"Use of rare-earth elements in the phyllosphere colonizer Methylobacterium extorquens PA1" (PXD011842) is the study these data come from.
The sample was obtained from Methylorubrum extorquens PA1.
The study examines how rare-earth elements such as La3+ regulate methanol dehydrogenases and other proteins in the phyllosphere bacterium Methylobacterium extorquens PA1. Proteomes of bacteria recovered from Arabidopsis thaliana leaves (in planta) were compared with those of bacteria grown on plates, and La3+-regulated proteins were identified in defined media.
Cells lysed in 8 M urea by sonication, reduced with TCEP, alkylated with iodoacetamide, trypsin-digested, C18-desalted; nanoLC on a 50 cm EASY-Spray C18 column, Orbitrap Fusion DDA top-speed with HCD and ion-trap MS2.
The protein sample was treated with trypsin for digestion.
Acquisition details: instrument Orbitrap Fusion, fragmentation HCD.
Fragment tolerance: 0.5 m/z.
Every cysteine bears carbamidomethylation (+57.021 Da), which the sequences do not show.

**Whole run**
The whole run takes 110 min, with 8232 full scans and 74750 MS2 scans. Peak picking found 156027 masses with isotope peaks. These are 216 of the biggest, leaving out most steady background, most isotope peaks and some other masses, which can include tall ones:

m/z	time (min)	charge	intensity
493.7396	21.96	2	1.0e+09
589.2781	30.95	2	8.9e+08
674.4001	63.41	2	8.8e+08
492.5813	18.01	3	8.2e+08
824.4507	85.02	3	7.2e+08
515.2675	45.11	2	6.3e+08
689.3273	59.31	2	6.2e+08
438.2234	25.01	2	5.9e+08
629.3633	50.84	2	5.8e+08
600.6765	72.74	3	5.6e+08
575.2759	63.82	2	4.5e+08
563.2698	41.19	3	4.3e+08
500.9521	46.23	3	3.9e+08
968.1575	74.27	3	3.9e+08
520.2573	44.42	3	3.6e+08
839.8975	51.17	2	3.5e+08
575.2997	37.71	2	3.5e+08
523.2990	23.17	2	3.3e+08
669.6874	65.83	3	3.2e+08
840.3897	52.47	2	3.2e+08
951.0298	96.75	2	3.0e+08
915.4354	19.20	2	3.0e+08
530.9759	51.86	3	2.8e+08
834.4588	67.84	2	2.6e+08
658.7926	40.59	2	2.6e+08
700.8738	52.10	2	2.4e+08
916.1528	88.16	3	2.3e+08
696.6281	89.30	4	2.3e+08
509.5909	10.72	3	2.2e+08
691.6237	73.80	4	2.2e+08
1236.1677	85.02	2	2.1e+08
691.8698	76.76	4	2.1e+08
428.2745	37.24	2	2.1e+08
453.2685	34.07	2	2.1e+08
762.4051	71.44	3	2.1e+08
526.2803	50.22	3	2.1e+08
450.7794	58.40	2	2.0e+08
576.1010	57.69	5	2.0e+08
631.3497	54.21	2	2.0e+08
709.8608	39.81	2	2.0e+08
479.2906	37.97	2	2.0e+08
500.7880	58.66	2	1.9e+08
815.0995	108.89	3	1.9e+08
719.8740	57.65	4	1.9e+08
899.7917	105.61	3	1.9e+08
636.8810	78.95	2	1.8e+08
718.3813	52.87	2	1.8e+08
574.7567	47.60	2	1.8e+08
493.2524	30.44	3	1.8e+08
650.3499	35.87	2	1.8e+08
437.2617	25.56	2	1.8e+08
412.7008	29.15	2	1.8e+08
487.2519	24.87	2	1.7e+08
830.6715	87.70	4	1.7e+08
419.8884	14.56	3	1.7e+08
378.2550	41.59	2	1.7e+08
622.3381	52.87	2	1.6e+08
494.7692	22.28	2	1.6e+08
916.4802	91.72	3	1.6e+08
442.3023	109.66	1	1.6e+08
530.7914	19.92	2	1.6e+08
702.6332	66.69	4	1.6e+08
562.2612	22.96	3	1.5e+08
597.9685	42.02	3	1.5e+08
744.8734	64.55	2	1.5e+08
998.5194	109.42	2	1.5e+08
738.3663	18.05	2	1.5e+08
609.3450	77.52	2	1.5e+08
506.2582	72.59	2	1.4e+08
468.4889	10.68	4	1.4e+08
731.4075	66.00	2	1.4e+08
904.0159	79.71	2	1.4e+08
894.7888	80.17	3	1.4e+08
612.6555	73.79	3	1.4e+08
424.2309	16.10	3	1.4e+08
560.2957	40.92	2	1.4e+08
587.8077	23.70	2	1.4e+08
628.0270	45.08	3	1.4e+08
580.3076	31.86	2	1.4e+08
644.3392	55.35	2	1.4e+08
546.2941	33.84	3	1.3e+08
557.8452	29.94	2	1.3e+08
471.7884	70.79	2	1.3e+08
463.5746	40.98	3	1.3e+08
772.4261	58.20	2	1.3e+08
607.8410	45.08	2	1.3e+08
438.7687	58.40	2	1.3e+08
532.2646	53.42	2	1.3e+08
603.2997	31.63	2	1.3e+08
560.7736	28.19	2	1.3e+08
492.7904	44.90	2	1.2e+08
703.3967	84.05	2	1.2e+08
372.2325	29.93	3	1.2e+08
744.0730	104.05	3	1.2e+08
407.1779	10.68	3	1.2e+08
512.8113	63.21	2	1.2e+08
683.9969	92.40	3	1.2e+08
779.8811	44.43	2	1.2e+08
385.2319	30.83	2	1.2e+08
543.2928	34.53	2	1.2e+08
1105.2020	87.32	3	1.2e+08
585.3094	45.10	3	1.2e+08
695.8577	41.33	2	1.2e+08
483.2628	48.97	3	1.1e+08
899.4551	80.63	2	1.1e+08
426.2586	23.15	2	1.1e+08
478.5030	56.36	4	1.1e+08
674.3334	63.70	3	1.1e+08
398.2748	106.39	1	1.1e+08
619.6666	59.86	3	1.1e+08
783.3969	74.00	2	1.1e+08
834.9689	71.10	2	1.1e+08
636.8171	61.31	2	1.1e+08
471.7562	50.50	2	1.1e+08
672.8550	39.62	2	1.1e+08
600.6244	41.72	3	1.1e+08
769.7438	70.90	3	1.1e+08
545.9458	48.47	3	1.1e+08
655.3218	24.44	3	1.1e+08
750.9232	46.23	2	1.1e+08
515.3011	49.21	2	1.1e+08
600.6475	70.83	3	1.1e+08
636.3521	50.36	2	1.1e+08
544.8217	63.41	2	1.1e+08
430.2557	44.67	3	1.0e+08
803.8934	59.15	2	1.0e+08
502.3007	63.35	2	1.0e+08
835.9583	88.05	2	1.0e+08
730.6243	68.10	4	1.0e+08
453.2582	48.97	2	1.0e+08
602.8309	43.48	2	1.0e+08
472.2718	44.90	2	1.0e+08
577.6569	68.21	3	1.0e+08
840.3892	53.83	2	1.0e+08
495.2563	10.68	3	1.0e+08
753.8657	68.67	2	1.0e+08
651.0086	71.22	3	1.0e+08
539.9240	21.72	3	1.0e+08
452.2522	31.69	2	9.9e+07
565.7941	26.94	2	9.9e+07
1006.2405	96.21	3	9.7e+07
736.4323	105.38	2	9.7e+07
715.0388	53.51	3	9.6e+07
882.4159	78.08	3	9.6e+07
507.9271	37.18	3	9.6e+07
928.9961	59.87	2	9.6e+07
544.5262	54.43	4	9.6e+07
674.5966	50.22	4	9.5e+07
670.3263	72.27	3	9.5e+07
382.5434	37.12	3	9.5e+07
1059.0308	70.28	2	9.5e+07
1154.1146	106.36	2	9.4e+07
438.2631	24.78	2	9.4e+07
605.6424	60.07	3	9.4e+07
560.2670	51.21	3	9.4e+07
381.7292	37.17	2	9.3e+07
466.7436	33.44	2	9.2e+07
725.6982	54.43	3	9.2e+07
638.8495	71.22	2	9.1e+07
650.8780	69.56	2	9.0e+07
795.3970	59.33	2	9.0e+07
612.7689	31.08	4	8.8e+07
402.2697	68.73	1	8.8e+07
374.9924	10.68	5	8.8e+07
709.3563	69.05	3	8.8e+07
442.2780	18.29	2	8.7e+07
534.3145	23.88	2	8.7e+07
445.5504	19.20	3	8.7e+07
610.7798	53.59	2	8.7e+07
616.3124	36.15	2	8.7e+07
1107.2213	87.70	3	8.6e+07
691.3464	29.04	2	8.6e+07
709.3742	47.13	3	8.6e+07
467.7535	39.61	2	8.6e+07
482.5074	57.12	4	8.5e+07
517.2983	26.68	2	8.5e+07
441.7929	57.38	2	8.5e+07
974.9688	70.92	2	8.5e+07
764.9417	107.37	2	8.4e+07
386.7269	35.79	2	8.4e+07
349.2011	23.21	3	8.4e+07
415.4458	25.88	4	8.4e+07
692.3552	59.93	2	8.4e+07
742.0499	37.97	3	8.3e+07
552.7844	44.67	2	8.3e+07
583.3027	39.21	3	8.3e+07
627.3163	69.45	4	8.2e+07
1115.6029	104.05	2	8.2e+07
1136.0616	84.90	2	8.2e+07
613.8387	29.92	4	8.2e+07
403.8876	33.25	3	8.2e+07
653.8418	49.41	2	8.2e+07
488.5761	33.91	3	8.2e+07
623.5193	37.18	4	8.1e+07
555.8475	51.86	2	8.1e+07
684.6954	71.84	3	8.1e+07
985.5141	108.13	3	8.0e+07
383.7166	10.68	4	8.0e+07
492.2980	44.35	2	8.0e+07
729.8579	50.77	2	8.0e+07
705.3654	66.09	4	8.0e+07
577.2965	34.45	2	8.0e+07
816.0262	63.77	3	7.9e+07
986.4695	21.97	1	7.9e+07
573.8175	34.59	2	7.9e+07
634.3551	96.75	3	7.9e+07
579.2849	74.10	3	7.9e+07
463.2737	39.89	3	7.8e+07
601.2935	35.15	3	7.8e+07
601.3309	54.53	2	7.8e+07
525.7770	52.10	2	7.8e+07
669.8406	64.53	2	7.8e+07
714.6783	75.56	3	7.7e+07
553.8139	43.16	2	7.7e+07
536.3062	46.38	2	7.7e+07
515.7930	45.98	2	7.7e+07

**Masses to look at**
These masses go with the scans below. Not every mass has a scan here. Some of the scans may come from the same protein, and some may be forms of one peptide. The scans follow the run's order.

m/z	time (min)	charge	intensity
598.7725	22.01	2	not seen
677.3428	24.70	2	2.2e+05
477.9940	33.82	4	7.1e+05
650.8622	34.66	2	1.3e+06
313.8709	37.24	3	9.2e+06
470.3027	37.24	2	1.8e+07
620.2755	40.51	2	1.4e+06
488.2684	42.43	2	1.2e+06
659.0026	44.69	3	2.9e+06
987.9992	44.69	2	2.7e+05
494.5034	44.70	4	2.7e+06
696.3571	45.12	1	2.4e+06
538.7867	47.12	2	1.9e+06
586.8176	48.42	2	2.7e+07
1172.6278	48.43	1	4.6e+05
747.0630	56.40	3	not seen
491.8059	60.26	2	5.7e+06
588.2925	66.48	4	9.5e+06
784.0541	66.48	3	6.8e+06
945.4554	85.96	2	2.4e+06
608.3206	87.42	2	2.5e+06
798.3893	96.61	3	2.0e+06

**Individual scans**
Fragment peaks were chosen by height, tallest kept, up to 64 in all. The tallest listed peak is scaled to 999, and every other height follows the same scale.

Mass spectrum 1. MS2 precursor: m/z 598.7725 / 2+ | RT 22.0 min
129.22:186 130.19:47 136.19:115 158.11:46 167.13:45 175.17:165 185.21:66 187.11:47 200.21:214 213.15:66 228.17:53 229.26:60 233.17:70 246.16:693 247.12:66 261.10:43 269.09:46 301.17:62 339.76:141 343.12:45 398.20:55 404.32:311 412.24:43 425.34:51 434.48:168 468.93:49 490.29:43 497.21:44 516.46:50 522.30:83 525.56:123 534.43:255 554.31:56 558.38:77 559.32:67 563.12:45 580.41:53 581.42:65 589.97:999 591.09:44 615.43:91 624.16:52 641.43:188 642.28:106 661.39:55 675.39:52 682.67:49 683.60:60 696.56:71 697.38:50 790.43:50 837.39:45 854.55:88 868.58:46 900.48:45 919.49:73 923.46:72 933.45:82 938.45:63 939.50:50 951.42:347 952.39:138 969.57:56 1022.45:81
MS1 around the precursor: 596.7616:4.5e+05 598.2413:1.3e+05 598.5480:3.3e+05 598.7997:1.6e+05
Suggested sequence: EMEERFEAR [0.98]
Fragment ions: p-H2O++ (589.97), y2+ (246.16), b7+ (951.42), y6++ (404.32), y8++ (534.43), y1+ (175.17), y5++ (339.76), b7+ M+1 (952.39), y4+ (522.30), b7-H2O+ (933.45), b8+ (1022.45), y7-NH3+ (919.49), a7+ (923.46), a2+ (233.17), y5-NH3+ (661.39), y2-H2O+ (228.17), b5+ (675.39), y6-NH3+ (790.43), y1-NH3+ (158.11), b2+ (261.10)

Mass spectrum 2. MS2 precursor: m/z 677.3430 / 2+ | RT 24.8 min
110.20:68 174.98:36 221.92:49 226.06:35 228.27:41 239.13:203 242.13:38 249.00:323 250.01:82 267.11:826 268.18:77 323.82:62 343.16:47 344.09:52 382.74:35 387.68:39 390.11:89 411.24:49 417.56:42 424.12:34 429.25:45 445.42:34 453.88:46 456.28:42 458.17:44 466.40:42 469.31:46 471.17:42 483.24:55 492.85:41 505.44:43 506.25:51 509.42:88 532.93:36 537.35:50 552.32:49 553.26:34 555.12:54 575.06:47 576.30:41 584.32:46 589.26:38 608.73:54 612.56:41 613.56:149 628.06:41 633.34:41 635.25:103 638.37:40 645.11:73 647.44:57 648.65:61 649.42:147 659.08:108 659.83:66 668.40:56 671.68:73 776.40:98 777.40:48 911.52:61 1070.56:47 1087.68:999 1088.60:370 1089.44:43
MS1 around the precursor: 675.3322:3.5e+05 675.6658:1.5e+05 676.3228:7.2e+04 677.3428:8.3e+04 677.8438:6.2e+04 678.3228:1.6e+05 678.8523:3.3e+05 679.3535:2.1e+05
Suggested sequence: HEPTLVTADASGR [0.99]
Fragment ions: y11+ (1087.68), b2+ (267.11), y11+ M+1 (1088.60), b2-H2O+ (249.00), a2+ (239.13), a6+ (649.42), y8+ (776.40), y4+ (390.11), b10-H2O++ (509.42), y8+ M+1 (777.40), y11-NH3+ (1070.56), y5+ (505.44), y1+ (174.98)

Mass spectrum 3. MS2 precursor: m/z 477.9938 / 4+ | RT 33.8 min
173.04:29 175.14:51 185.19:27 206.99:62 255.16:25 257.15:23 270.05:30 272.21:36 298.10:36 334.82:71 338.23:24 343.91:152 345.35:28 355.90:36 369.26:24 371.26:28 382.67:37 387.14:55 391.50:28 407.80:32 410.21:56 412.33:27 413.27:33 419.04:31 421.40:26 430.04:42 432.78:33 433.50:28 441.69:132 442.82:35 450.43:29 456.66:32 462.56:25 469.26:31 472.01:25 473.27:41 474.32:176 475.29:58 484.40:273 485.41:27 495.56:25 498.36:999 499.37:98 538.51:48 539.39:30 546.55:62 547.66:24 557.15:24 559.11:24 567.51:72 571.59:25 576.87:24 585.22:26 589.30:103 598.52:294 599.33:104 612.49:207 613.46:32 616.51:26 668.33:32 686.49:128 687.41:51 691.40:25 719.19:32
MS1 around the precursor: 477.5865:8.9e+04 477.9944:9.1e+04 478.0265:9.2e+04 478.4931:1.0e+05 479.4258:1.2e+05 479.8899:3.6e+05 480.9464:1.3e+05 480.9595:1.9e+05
Suggested sequence: TCRRPGPGLPMPDTTPR [0.99]
Fragment ions: b9++ (498.36), b11++ (612.49), y4+ (474.32), y6++ (343.91), b8++ (441.69), y6+ (686.49), y5+ (589.30), y4+ M+1 (475.29), y6+ M+1 (687.41), y1+ (175.14), y2+ (272.21)

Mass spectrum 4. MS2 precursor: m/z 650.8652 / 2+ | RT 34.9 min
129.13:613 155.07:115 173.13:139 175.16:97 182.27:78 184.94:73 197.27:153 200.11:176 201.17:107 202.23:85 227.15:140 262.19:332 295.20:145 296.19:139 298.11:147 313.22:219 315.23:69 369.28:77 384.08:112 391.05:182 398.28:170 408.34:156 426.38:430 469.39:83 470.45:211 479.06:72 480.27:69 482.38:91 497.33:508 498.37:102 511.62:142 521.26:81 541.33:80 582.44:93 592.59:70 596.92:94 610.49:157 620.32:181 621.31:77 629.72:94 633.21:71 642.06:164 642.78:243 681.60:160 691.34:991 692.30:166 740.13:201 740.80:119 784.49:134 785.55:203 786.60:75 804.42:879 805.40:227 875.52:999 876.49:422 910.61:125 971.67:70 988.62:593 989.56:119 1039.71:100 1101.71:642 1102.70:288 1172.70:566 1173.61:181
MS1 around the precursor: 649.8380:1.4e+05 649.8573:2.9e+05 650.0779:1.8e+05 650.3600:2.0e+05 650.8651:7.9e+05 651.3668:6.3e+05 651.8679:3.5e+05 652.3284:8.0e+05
Suggested sequence: KALLAIANDESR [0.99]
Fragment ions: y8+ (875.52), y6+ (691.34), y7+ (804.42), y10+ (1101.71), y9+ (988.62), y11+ (1172.70), b5+ (497.33), b4+ (426.38), y8+ M+1 (876.49), y2+ (262.19), y10+ M+1 (1102.70), y7+ M+1 (805.40), b3+ (313.22), y5+ (620.32), y11+ M+1 (1173.61), b2+ (200.11), a4+ or b8++ (398.28), y6+ M+1 (692.30), p-H2O++ (642.06), b7+ (681.60), b6+ (610.49), b4-H2O+ (408.34), b3-H2O+ (295.20), b9+ (910.61), y9+ M+1 (989.56), b5+ M+1 (498.37), b10+ (1039.71), y1+ (175.16), a6+ (582.44), a5+ (469.39), b2-H2O+ (182.27), y5+ M+1 (621.31), b6-H2O+ (592.59), y9-NH3+ (971.67)

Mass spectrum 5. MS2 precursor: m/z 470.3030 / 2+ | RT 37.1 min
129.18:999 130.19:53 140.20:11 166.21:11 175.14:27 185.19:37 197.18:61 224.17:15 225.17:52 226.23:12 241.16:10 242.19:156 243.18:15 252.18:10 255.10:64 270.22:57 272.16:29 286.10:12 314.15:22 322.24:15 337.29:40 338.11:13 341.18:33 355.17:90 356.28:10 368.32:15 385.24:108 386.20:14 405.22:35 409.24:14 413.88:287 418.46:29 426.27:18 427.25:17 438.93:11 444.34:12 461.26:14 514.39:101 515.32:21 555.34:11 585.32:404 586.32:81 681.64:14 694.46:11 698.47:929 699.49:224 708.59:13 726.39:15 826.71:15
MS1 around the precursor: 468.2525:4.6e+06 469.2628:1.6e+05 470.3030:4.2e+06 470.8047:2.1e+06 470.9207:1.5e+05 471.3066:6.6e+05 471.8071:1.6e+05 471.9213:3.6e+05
Suggested sequence: LKLAELPR [0.99]
Fragment ions: y6+ (698.47), y5+ (585.32), y7++ (413.88), y6+ M+1 (699.49), b2+ (242.19), y3+ (385.24), y4+ (514.39), b3+ (355.17), y5+ M+1 (586.32), y2-NH3+ (255.10), b2-NH3+ (225.17), b3-H2O+ (337.29), y2+ (272.16), y1+ (175.14), y4+ M+1 (515.32), y3+ M+1 (386.20), b3+ M+1 (356.28)

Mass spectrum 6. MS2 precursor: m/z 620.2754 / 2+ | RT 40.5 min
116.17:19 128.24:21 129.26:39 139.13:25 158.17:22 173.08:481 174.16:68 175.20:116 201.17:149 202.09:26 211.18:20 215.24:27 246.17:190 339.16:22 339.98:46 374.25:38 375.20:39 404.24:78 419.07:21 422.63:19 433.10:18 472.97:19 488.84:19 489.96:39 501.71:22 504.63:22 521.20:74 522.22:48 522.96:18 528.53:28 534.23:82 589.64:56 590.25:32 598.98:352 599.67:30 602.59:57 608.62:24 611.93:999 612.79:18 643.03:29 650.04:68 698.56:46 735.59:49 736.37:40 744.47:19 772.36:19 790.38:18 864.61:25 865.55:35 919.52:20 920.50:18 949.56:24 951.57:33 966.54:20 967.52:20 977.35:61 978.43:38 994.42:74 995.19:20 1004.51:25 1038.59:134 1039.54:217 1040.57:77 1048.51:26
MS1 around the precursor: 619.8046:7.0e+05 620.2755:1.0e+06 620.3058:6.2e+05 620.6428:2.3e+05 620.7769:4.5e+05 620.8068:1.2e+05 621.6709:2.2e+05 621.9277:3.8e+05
Against scan 1, the neutral mass is about 43.01 Da heavier. The peaks in common include scan 1's y1+, y2+ and y6++. Moved by the same mass: scan 1's b7+ to 994.42.
Suggested sequence: (carb)-EMEERFEAR [0.90]
Fragment ions: b1+ (173.08), y2+ (246.17), y1+ (175.20), y8++ or a4+ (534.23), y6++ (404.24), b7+ (994.42), b7-NH3+ (977.35), y3+ (375.20), b7-NH3+ M+1 (978.43), b8-NH3+ (1048.51), y1-NH3+ (158.17), y7-NH3+ (919.52), y6-NH3+ (790.38)

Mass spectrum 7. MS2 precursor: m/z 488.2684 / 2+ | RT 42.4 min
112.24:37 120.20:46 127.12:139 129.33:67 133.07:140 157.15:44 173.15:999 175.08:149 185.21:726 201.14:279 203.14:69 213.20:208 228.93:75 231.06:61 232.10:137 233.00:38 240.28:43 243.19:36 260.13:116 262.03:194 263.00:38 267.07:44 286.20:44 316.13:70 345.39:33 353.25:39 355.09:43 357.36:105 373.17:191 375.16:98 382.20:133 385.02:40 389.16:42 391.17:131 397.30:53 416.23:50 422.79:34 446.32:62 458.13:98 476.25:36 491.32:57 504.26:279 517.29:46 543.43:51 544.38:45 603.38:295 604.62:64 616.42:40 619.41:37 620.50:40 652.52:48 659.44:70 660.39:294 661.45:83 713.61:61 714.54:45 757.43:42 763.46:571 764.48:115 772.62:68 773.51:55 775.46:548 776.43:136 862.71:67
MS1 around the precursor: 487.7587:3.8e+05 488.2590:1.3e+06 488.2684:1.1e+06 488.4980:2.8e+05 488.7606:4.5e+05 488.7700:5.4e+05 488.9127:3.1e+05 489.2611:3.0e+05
Suggested sequence: LVCVELSR [0.99]
Fragment ions: a2+ (185.21), y6+ (763.46), y5+ (603.38), y4+ (504.26), b2+ (213.20), y2+ (262.03), b3+ (373.17), y1+ (175.08), y6++ (382.20), y6+ M+1 (764.48), y3-H2O+ (357.36), y3+ (375.16), y1-H2O+ (157.15), b3-H2O+ (355.09)

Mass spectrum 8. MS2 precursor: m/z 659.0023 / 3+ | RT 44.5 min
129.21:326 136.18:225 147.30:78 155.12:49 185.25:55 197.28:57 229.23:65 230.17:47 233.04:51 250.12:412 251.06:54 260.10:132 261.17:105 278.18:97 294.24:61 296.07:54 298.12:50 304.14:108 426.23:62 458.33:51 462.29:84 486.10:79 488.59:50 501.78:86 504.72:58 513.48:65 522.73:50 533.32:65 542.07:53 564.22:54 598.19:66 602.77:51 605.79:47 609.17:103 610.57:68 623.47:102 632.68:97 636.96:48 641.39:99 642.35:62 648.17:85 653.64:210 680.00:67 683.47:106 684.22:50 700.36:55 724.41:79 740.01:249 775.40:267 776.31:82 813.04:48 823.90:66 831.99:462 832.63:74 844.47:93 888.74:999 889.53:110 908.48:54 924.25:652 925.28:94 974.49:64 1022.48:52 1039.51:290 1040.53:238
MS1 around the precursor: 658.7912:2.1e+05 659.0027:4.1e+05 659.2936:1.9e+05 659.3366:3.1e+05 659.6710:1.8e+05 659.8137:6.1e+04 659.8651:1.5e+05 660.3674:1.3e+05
Relative to scan 4, the neutral mass is about 674.27 Da heavier. Recurring here: that scan's b4+, b6+ and b10+.
Suggested sequence: KALLAIANDESREMEER [0.99]
Fragment ions: y15++ (888.74), y16++ (924.25), y14++ (831.99), b10+ (1039.51), y13++ (775.40), y12++ (740.01), b10+ M+1 (1040.53), y2+ (304.14), y11++ (683.47), y10++ (648.17), b6+ (610.57), y8++ (533.32), b4+ (426.23), y4+ (564.22)

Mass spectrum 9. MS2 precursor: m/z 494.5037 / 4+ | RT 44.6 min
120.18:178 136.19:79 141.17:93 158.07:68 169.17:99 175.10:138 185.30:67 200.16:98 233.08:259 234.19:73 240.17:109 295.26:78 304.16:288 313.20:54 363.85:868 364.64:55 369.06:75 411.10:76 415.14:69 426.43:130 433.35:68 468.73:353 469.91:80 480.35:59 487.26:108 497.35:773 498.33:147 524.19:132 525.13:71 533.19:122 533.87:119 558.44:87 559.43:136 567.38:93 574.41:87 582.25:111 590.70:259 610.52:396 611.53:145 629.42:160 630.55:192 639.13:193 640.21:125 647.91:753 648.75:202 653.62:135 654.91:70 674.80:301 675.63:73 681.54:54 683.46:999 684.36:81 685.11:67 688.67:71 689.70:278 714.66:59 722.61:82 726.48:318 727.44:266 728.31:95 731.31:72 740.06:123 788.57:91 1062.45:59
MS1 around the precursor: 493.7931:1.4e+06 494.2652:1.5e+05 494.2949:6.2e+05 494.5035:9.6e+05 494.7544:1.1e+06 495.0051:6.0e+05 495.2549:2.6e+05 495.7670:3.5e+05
Same neutral mass as scan 8, in a different charge state and at about the same time. The peaks in common include that scan's b6+, y2+, y8++, y10++, y11++ and y12++.
Suggested sequence: KALLAIANDESREMEER [0.99]
Fragment ions: y11++ (683.46), b5+ (497.35), y10++ (647.91), b6+ (610.52), y7++ (468.73), y2+ (304.16), y9++ (590.70), b5+ M+1 (498.33), b6+ M+1 (611.53), y1+ (175.10), y8-H2O++ (524.19), b4+ or y10-H2O+++ (426.43), y12++ (740.06), y8++ (533.19), b2+ (200.16), b3-H2O+ (295.26), y3-H2O+ (415.14), y3+ (433.35), y1-NH3+ (158.07), b5-NH3+ (480.35), b7+ (681.54), b3+ (313.20)

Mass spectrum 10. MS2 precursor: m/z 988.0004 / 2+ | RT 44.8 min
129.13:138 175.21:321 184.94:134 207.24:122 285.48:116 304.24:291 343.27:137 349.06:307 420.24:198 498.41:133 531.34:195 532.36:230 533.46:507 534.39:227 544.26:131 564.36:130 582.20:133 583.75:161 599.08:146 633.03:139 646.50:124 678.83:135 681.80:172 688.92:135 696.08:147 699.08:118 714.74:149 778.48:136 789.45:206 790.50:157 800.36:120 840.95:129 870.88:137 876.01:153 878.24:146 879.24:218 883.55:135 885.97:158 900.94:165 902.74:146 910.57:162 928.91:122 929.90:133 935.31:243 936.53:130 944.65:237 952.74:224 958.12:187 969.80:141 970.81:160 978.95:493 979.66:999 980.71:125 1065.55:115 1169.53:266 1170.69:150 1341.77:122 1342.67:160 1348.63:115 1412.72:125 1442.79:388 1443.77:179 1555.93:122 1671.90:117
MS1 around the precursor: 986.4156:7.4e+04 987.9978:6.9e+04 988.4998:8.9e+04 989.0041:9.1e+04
The same neutral mass as scan 9, in a different charge state and at about the same time. The peaks in common include scan 9's y1+, y2+ and y8++.
Suggested sequence: KALLAIANDESREMEER [0.90]
Fragment ions: y8++ (533.46), p-H2O++ (978.95), y1+ (175.21), y2+ (304.24), b9+ (910.57), b8-NH3+ (778.48), y4+ (564.36), b15+ (1671.90), a3+ (285.48), y8+ (1065.55), y11-NH3+ (1348.63)

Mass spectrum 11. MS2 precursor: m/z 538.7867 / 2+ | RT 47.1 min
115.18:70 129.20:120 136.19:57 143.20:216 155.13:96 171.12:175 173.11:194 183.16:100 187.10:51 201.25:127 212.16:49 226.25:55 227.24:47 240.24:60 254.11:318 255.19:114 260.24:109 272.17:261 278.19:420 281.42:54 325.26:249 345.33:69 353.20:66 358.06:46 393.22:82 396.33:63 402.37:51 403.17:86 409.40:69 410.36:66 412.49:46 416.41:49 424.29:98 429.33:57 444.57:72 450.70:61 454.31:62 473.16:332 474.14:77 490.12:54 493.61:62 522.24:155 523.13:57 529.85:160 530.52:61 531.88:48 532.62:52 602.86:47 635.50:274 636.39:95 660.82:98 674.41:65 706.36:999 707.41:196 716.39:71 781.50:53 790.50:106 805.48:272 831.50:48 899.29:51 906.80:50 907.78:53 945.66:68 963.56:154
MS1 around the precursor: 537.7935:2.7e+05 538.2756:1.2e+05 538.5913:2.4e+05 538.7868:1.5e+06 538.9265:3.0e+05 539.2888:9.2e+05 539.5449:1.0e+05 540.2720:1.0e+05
Suggested sequence: LGTVAIEDMK [0.99]
Fragment ions: y6+ (706.36), y2+ (278.19), b3-H2O+ (254.11), y5+ (635.50), y7+ (805.48), b3+ (272.17), a2+ (143.20), y6+ M+1 (707.41), b2+ (171.12), p-H2O++ (529.85), y4+ (522.24), y9+ (963.56), y1-H2O+ (129.20), y2-H2O+ (260.24), b5-H2O+ (424.29), y5+ M+1 (636.39), y7++ (403.17), y3+ (393.22), b4-H2O+ (353.20), y4+ M+1 (523.13), b8-H2O+ (781.50)

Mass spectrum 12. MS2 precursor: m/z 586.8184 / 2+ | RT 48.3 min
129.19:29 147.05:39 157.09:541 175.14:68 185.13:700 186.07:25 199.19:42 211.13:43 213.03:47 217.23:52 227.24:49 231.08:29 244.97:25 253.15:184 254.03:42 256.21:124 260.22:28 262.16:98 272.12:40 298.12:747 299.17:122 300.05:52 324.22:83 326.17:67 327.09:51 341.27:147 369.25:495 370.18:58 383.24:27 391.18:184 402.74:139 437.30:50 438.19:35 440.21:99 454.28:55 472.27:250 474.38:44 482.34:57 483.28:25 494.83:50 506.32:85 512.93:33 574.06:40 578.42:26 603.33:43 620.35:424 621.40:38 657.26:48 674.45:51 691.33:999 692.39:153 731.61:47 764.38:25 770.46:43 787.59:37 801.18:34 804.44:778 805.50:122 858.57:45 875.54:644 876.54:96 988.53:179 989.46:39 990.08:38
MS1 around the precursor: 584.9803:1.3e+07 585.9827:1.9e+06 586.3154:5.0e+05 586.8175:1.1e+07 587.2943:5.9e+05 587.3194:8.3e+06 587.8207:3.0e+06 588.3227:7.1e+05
Compared with scan 4, this peptide measures about 128.09 Da lighter. The peaks in common include that scan's y1+, y2+, y5+, y6+, y7+, y8+ and y9+. Moved by the same mass: that scan's b3+ to 185.13 (b2+ here), b4+ to 298.12 (b3+ here), b5+ to 369.25 (b4+ here), b6+ to 482.34 (b5+ here).
Suggested sequence: ALLAIANDESR [0.99]
Fragment ions: y6+ (691.33), y7+ (804.44), b3+ (298.12), b2+ (185.13), y8+ (875.54), a2+ or y1-H2O+ (157.09), b4+ (369.25), y5+ (620.35), y3+ (391.18), y9+ (988.53), y6+ M+1 (692.39), a4+ (341.27), y7++ (402.74), y7+ M+1 (805.50), y2+ (262.16), y8+ M+1 (876.54), y4+ (506.32), y1+ (175.14), b4+ M+1 (370.18), b5+ (482.34), y9++ (494.83), y5-NH3+ (603.33), y9+ M+1 (989.46), y5+ M+1 (621.40), b5+ M+1 (483.28), b8-H2O+ (764.38)

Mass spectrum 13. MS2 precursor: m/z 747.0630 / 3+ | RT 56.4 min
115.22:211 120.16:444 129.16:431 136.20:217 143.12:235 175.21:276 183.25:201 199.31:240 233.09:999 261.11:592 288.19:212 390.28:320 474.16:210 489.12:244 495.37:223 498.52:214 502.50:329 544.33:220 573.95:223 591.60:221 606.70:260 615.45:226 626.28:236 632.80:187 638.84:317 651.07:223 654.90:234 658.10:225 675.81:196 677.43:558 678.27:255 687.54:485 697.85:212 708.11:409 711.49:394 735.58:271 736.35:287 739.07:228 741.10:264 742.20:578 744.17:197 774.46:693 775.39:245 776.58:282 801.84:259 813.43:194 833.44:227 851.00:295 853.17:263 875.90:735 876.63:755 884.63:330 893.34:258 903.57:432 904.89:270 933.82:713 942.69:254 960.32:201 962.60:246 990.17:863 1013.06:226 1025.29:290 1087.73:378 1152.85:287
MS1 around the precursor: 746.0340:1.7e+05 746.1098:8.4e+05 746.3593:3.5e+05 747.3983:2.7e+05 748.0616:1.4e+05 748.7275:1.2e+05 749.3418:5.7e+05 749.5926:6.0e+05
Against scan 2, the neutral mass is about 885.50 Da heavier. The peaks in common include that scan's y1+, y4+, y8+ and y11+. Moved by the same mass: that scan's b2+ to 1152.85 (b10+ here).
Suggested sequence: FLLDPTAKHEPTLVTADASGR [0.99]
Fragment ions: a2+ (233.09), y19++ (990.17), y17++ (875.90), y18++ (933.82), b2+ (261.11), y7+ (677.43), b6+ (687.54), immonium F (120.16), y11+ (1087.73), y4+ (390.28), b10+ (1152.85), y8+ (776.58), y1+ (175.21), y7+ M+1 (678.27), y11++ (544.33)

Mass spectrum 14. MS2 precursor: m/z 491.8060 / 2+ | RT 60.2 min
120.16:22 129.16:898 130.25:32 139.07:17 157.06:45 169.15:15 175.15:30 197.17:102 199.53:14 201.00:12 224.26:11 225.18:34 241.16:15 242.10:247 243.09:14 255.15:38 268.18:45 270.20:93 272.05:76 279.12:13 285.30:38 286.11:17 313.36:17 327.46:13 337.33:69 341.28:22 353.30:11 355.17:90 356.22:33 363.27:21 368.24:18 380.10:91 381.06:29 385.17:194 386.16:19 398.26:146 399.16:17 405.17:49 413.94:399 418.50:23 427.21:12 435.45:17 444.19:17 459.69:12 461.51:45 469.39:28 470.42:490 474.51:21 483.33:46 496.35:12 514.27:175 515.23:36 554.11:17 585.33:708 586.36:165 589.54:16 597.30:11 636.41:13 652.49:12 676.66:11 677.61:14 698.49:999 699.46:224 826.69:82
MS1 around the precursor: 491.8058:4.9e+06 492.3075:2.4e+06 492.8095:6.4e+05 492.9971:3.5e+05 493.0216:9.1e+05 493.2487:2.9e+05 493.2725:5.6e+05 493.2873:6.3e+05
Compared with scan 5, this peptide measures about 43.01 Da heavier. The peaks in common include scan 5's y1+, y2+, y3+, y4+, y5+, y6+ and y7++. Moved by the same mass: that scan's b2+ to 285.30, b3+ to 398.26.
Suggested sequence: (carb)-LKLAELPR [0.90]
Fragment ions: y6+ (698.49), a1+ (129.16), y5+ (585.33), y7++ (413.94), y6+ M+1 (699.46), y3+ (385.17), y4+ (514.27), y5+ M+1 (586.36), b3+ (398.26), b3-H2O+ (380.10), y7+ (826.69), y2+ (272.05), b2-NH3+ (268.18), y2-NH3+ (255.15), b2+ (285.30), y4+ M+1 (515.23), y1+ (175.15), b3-H2O+ M+1 (381.06), b4+ (469.39), y3+ M+1 (386.16), b3+ M+1 (399.16)

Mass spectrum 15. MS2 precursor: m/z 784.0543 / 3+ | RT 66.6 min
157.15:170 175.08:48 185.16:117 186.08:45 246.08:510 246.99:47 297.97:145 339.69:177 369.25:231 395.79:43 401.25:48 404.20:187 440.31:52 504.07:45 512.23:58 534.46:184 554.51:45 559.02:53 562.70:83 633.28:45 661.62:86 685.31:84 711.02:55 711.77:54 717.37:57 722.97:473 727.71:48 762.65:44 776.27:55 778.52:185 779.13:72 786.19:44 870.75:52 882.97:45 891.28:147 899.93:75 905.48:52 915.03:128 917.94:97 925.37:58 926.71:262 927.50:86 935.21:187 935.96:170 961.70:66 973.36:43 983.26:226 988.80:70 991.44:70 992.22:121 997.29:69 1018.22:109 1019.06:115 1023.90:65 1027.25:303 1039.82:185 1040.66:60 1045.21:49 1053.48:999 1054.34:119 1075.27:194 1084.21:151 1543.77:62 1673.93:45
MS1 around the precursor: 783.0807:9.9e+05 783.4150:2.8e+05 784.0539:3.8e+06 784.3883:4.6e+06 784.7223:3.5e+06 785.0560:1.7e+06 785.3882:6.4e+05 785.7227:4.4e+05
Relative to scan 1, the neutral mass is about 1153.61 Da heavier. Shared peaks include that scan's y1+, y2+, y5++, y6++ and y8++.
Suggested sequence: ALLAIANDESREMEERFEAR [0.99]
Fragment ions: b18++ (1053.48), y2+ (246.08), y18+++ (722.97), y17++ (1027.25), b4+ (369.25), y15++ (935.21), y6++ (404.20), y8++ (534.46), y5++ (339.69), a2+ or y1-H2O+ (157.15), b3+ (297.97), b16++ (915.03), b2+ (185.16), y17-H2O++ or y17-NH3++ (1018.22), y16+++ (661.62), y17+++ (685.31), b17++ (988.80), y16++ (991.44), b14+ (1543.77), y1+ (175.08), b12-H2O++ (633.28), y4-H2O+ (504.07)

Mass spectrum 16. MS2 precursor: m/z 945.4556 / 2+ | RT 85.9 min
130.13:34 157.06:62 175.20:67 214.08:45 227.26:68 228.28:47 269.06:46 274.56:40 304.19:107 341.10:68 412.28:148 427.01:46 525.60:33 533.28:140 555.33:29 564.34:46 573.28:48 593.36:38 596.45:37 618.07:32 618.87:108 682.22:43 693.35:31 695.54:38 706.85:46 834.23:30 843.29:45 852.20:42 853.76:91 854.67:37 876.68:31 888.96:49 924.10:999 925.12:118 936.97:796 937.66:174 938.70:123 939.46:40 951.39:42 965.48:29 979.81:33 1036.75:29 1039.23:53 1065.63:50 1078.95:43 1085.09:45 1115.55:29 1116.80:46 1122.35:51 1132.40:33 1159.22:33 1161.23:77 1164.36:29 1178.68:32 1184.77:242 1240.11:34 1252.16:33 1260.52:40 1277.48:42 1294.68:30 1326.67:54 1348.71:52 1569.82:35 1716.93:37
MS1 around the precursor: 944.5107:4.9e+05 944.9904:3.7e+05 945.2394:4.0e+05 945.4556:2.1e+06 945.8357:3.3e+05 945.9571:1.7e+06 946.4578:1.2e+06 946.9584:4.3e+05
Compared with scan 8, this peptide measures about 85.09 Da lighter. Recurring here: that scan's y2+, y4+ and y8++. Moved by the same mass: scan 8's b4+ to 341.10 (b3+ here).
Suggested sequence: (carb)-ALLAIANDESREMEER [0.90]
Fragment ions: b4+ (412.28), y8++ (533.28), y2+ (304.19), b3+ (341.10), y1+ (175.20), y1-H2O+ (157.06), b12+ (1326.67), y11-NH3+ (1348.71), y8+ (1065.63), y4+ (564.34), y10-NH3+ (1277.48), b6+ (596.45), b14-NH3+ (1569.82), y10+ (1294.68)

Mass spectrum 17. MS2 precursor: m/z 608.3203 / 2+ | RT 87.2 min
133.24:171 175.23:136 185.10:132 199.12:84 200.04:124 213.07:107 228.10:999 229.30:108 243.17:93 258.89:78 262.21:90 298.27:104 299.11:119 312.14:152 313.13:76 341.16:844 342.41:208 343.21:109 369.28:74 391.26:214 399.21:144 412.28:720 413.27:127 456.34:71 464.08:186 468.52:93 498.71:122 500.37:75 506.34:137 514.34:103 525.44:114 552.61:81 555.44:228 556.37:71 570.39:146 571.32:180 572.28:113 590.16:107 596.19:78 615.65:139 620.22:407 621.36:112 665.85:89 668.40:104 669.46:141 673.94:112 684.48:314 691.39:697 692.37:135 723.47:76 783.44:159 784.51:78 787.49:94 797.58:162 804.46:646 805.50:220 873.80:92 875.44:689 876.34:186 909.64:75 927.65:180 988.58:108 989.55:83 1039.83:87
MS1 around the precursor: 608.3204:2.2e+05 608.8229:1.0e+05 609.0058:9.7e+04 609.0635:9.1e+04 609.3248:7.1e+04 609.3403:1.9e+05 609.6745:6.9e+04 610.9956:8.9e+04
Compared with scan 12, this peptide measures about 43.00 Da heavier. Recurring here: that scan's y2+, y3+, y4+, y5+, y6+, y7+, y8+ and y9+. Shifted by that mass: scan 12's b2+ to 228.10, b3+ to 341.16, b4+ to 412.28, b5+ to 525.44.
Suggested sequence: (carb)-ALLAIANDESR [0.90]
Fragment ions: b2+ (228.10), b3+ (341.16), b4+ (412.28), y6+ (691.39), y8+ (875.44), y7+ (804.46), y5+ (620.22), y7+ M+1 (805.50), y3+ (391.26), y8+ M+1 (876.34), y4+ (506.34), y1+ (175.23), b4+ M+1 (413.27), a2+ (200.04), b5+ (525.44), y5+ M+1 (621.36), y9+ (988.58), y2+ (262.21), y9+ M+1 (989.55), b6+ (596.19)

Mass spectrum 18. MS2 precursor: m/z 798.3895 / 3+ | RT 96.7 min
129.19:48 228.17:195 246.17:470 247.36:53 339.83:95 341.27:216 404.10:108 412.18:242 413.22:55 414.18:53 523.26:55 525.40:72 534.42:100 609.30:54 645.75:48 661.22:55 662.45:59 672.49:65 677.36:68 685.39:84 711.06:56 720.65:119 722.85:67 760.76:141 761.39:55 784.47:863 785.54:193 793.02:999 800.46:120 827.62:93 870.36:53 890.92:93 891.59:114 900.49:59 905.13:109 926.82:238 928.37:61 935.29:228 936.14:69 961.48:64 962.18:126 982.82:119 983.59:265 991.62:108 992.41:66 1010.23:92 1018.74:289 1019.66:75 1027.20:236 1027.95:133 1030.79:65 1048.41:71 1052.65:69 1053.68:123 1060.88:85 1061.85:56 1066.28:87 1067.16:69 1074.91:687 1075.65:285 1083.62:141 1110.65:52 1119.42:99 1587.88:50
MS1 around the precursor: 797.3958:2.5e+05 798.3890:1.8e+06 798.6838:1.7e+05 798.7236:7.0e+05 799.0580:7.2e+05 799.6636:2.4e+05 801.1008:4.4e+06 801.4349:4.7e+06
Against scan 15, the neutral mass is about 43.01 Da heavier. Shared peaks include that scan's y2+, y5++, y8++, y15++, y16++, y17++, y17+++ and y18+++. Shifted by that mass, divided by the ion's charge: scan 15's b2+ to 228.17, b3+ to 341.27, b4+ to 412.18, b17++ to 1010.23, b18++ to 1074.91.
Suggested sequence: (carb)-ALLAIANDESREMEERFEAR [0.85]
Fragment ions: y12++ (784.47), b18++ (1074.91), y2+ (246.17), b4+ (412.18), y17++ (1027.20), y15++ (935.29), b3+ (341.27), b2+ (228.17), y19+++ (760.76), y18++ (1083.62), y16-H2O++ or y16-NH3++ (982.82), y11++ or b13-H2O++ (720.65), y16++ (991.62), y8++ (534.42), y5++ (339.83), b17++ (1010.23), y17+++ (685.39), b5+ (525.40), y18+++ (722.85), b4+ M+1 (413.22)

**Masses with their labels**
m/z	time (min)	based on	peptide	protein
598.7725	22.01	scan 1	EMEERFEAR	rpsN
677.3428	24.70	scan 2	HEPTLVTADASGR	Sugar phosphate isomerase/epimerase (A0AAX3WA49)
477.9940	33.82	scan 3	TCRRPGPGLPMPDTTPR	Sugar phosphate isomerase/epimerase (A0AAX3WA49)
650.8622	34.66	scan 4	KALLAIANDESR	rpsN
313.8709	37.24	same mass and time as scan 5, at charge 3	LKLAELPR	rpsN
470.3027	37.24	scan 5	LKLAELPR	rpsN
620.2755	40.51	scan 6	(carb)-EMEERFEAR	rpsN
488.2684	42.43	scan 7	LVCVELSR	Sugar phosphate isomerase/epimerase (A0AAX3WA49)
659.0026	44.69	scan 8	KALLAIANDESREMEER	rpsN
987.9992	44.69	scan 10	KALLAIANDESREMEER	rpsN
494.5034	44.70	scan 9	KALLAIANDESREMEER	rpsN
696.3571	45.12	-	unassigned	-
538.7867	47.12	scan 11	LGTVAIEDMK	Sugar phosphate isomerase/epimerase (A0AAX3WA49)
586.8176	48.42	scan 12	ALLAIANDESR	rpsN
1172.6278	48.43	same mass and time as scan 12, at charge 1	ALLAIANDESR	rpsN
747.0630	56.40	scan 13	FLLDPTAKHEPTLVTADASGR	Sugar phosphate isomerase/epimerase (A0AAX3WA49)
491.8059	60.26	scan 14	(carb)-LKLAELPR	rpsN
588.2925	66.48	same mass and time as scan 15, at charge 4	ALLAIANDESREMEERFEAR	rpsN
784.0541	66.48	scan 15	ALLAIANDESREMEERFEAR	rpsN
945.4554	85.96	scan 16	(carb)-ALLAIANDESREMEER	rpsN
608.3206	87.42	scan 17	(carb)-ALLAIANDESR	rpsN
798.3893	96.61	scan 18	(carb)-ALLAIANDESREMEERFEAR	rpsN

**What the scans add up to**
- Scans 1, 4, 5, 6, 8, 9, 10, 12, 14, 15, 16, 17 and 18: 7 peptides of Small ribosomal subunit protein uS14 (rpsN, A9W4S7, Methylorubrum extorquens). These scans cover residues 25-53 of its 101 residues.
- Scans 2, 3, 7, 11 and 13: 5 peptides of Sugar phosphate isomerase/epimerase (KEC54_15115, A0AAX3WA49, Methylorubrum extorquens). These scans cover residues 74-94, 206-215, 246-253 and 271-287 of its 297 residues.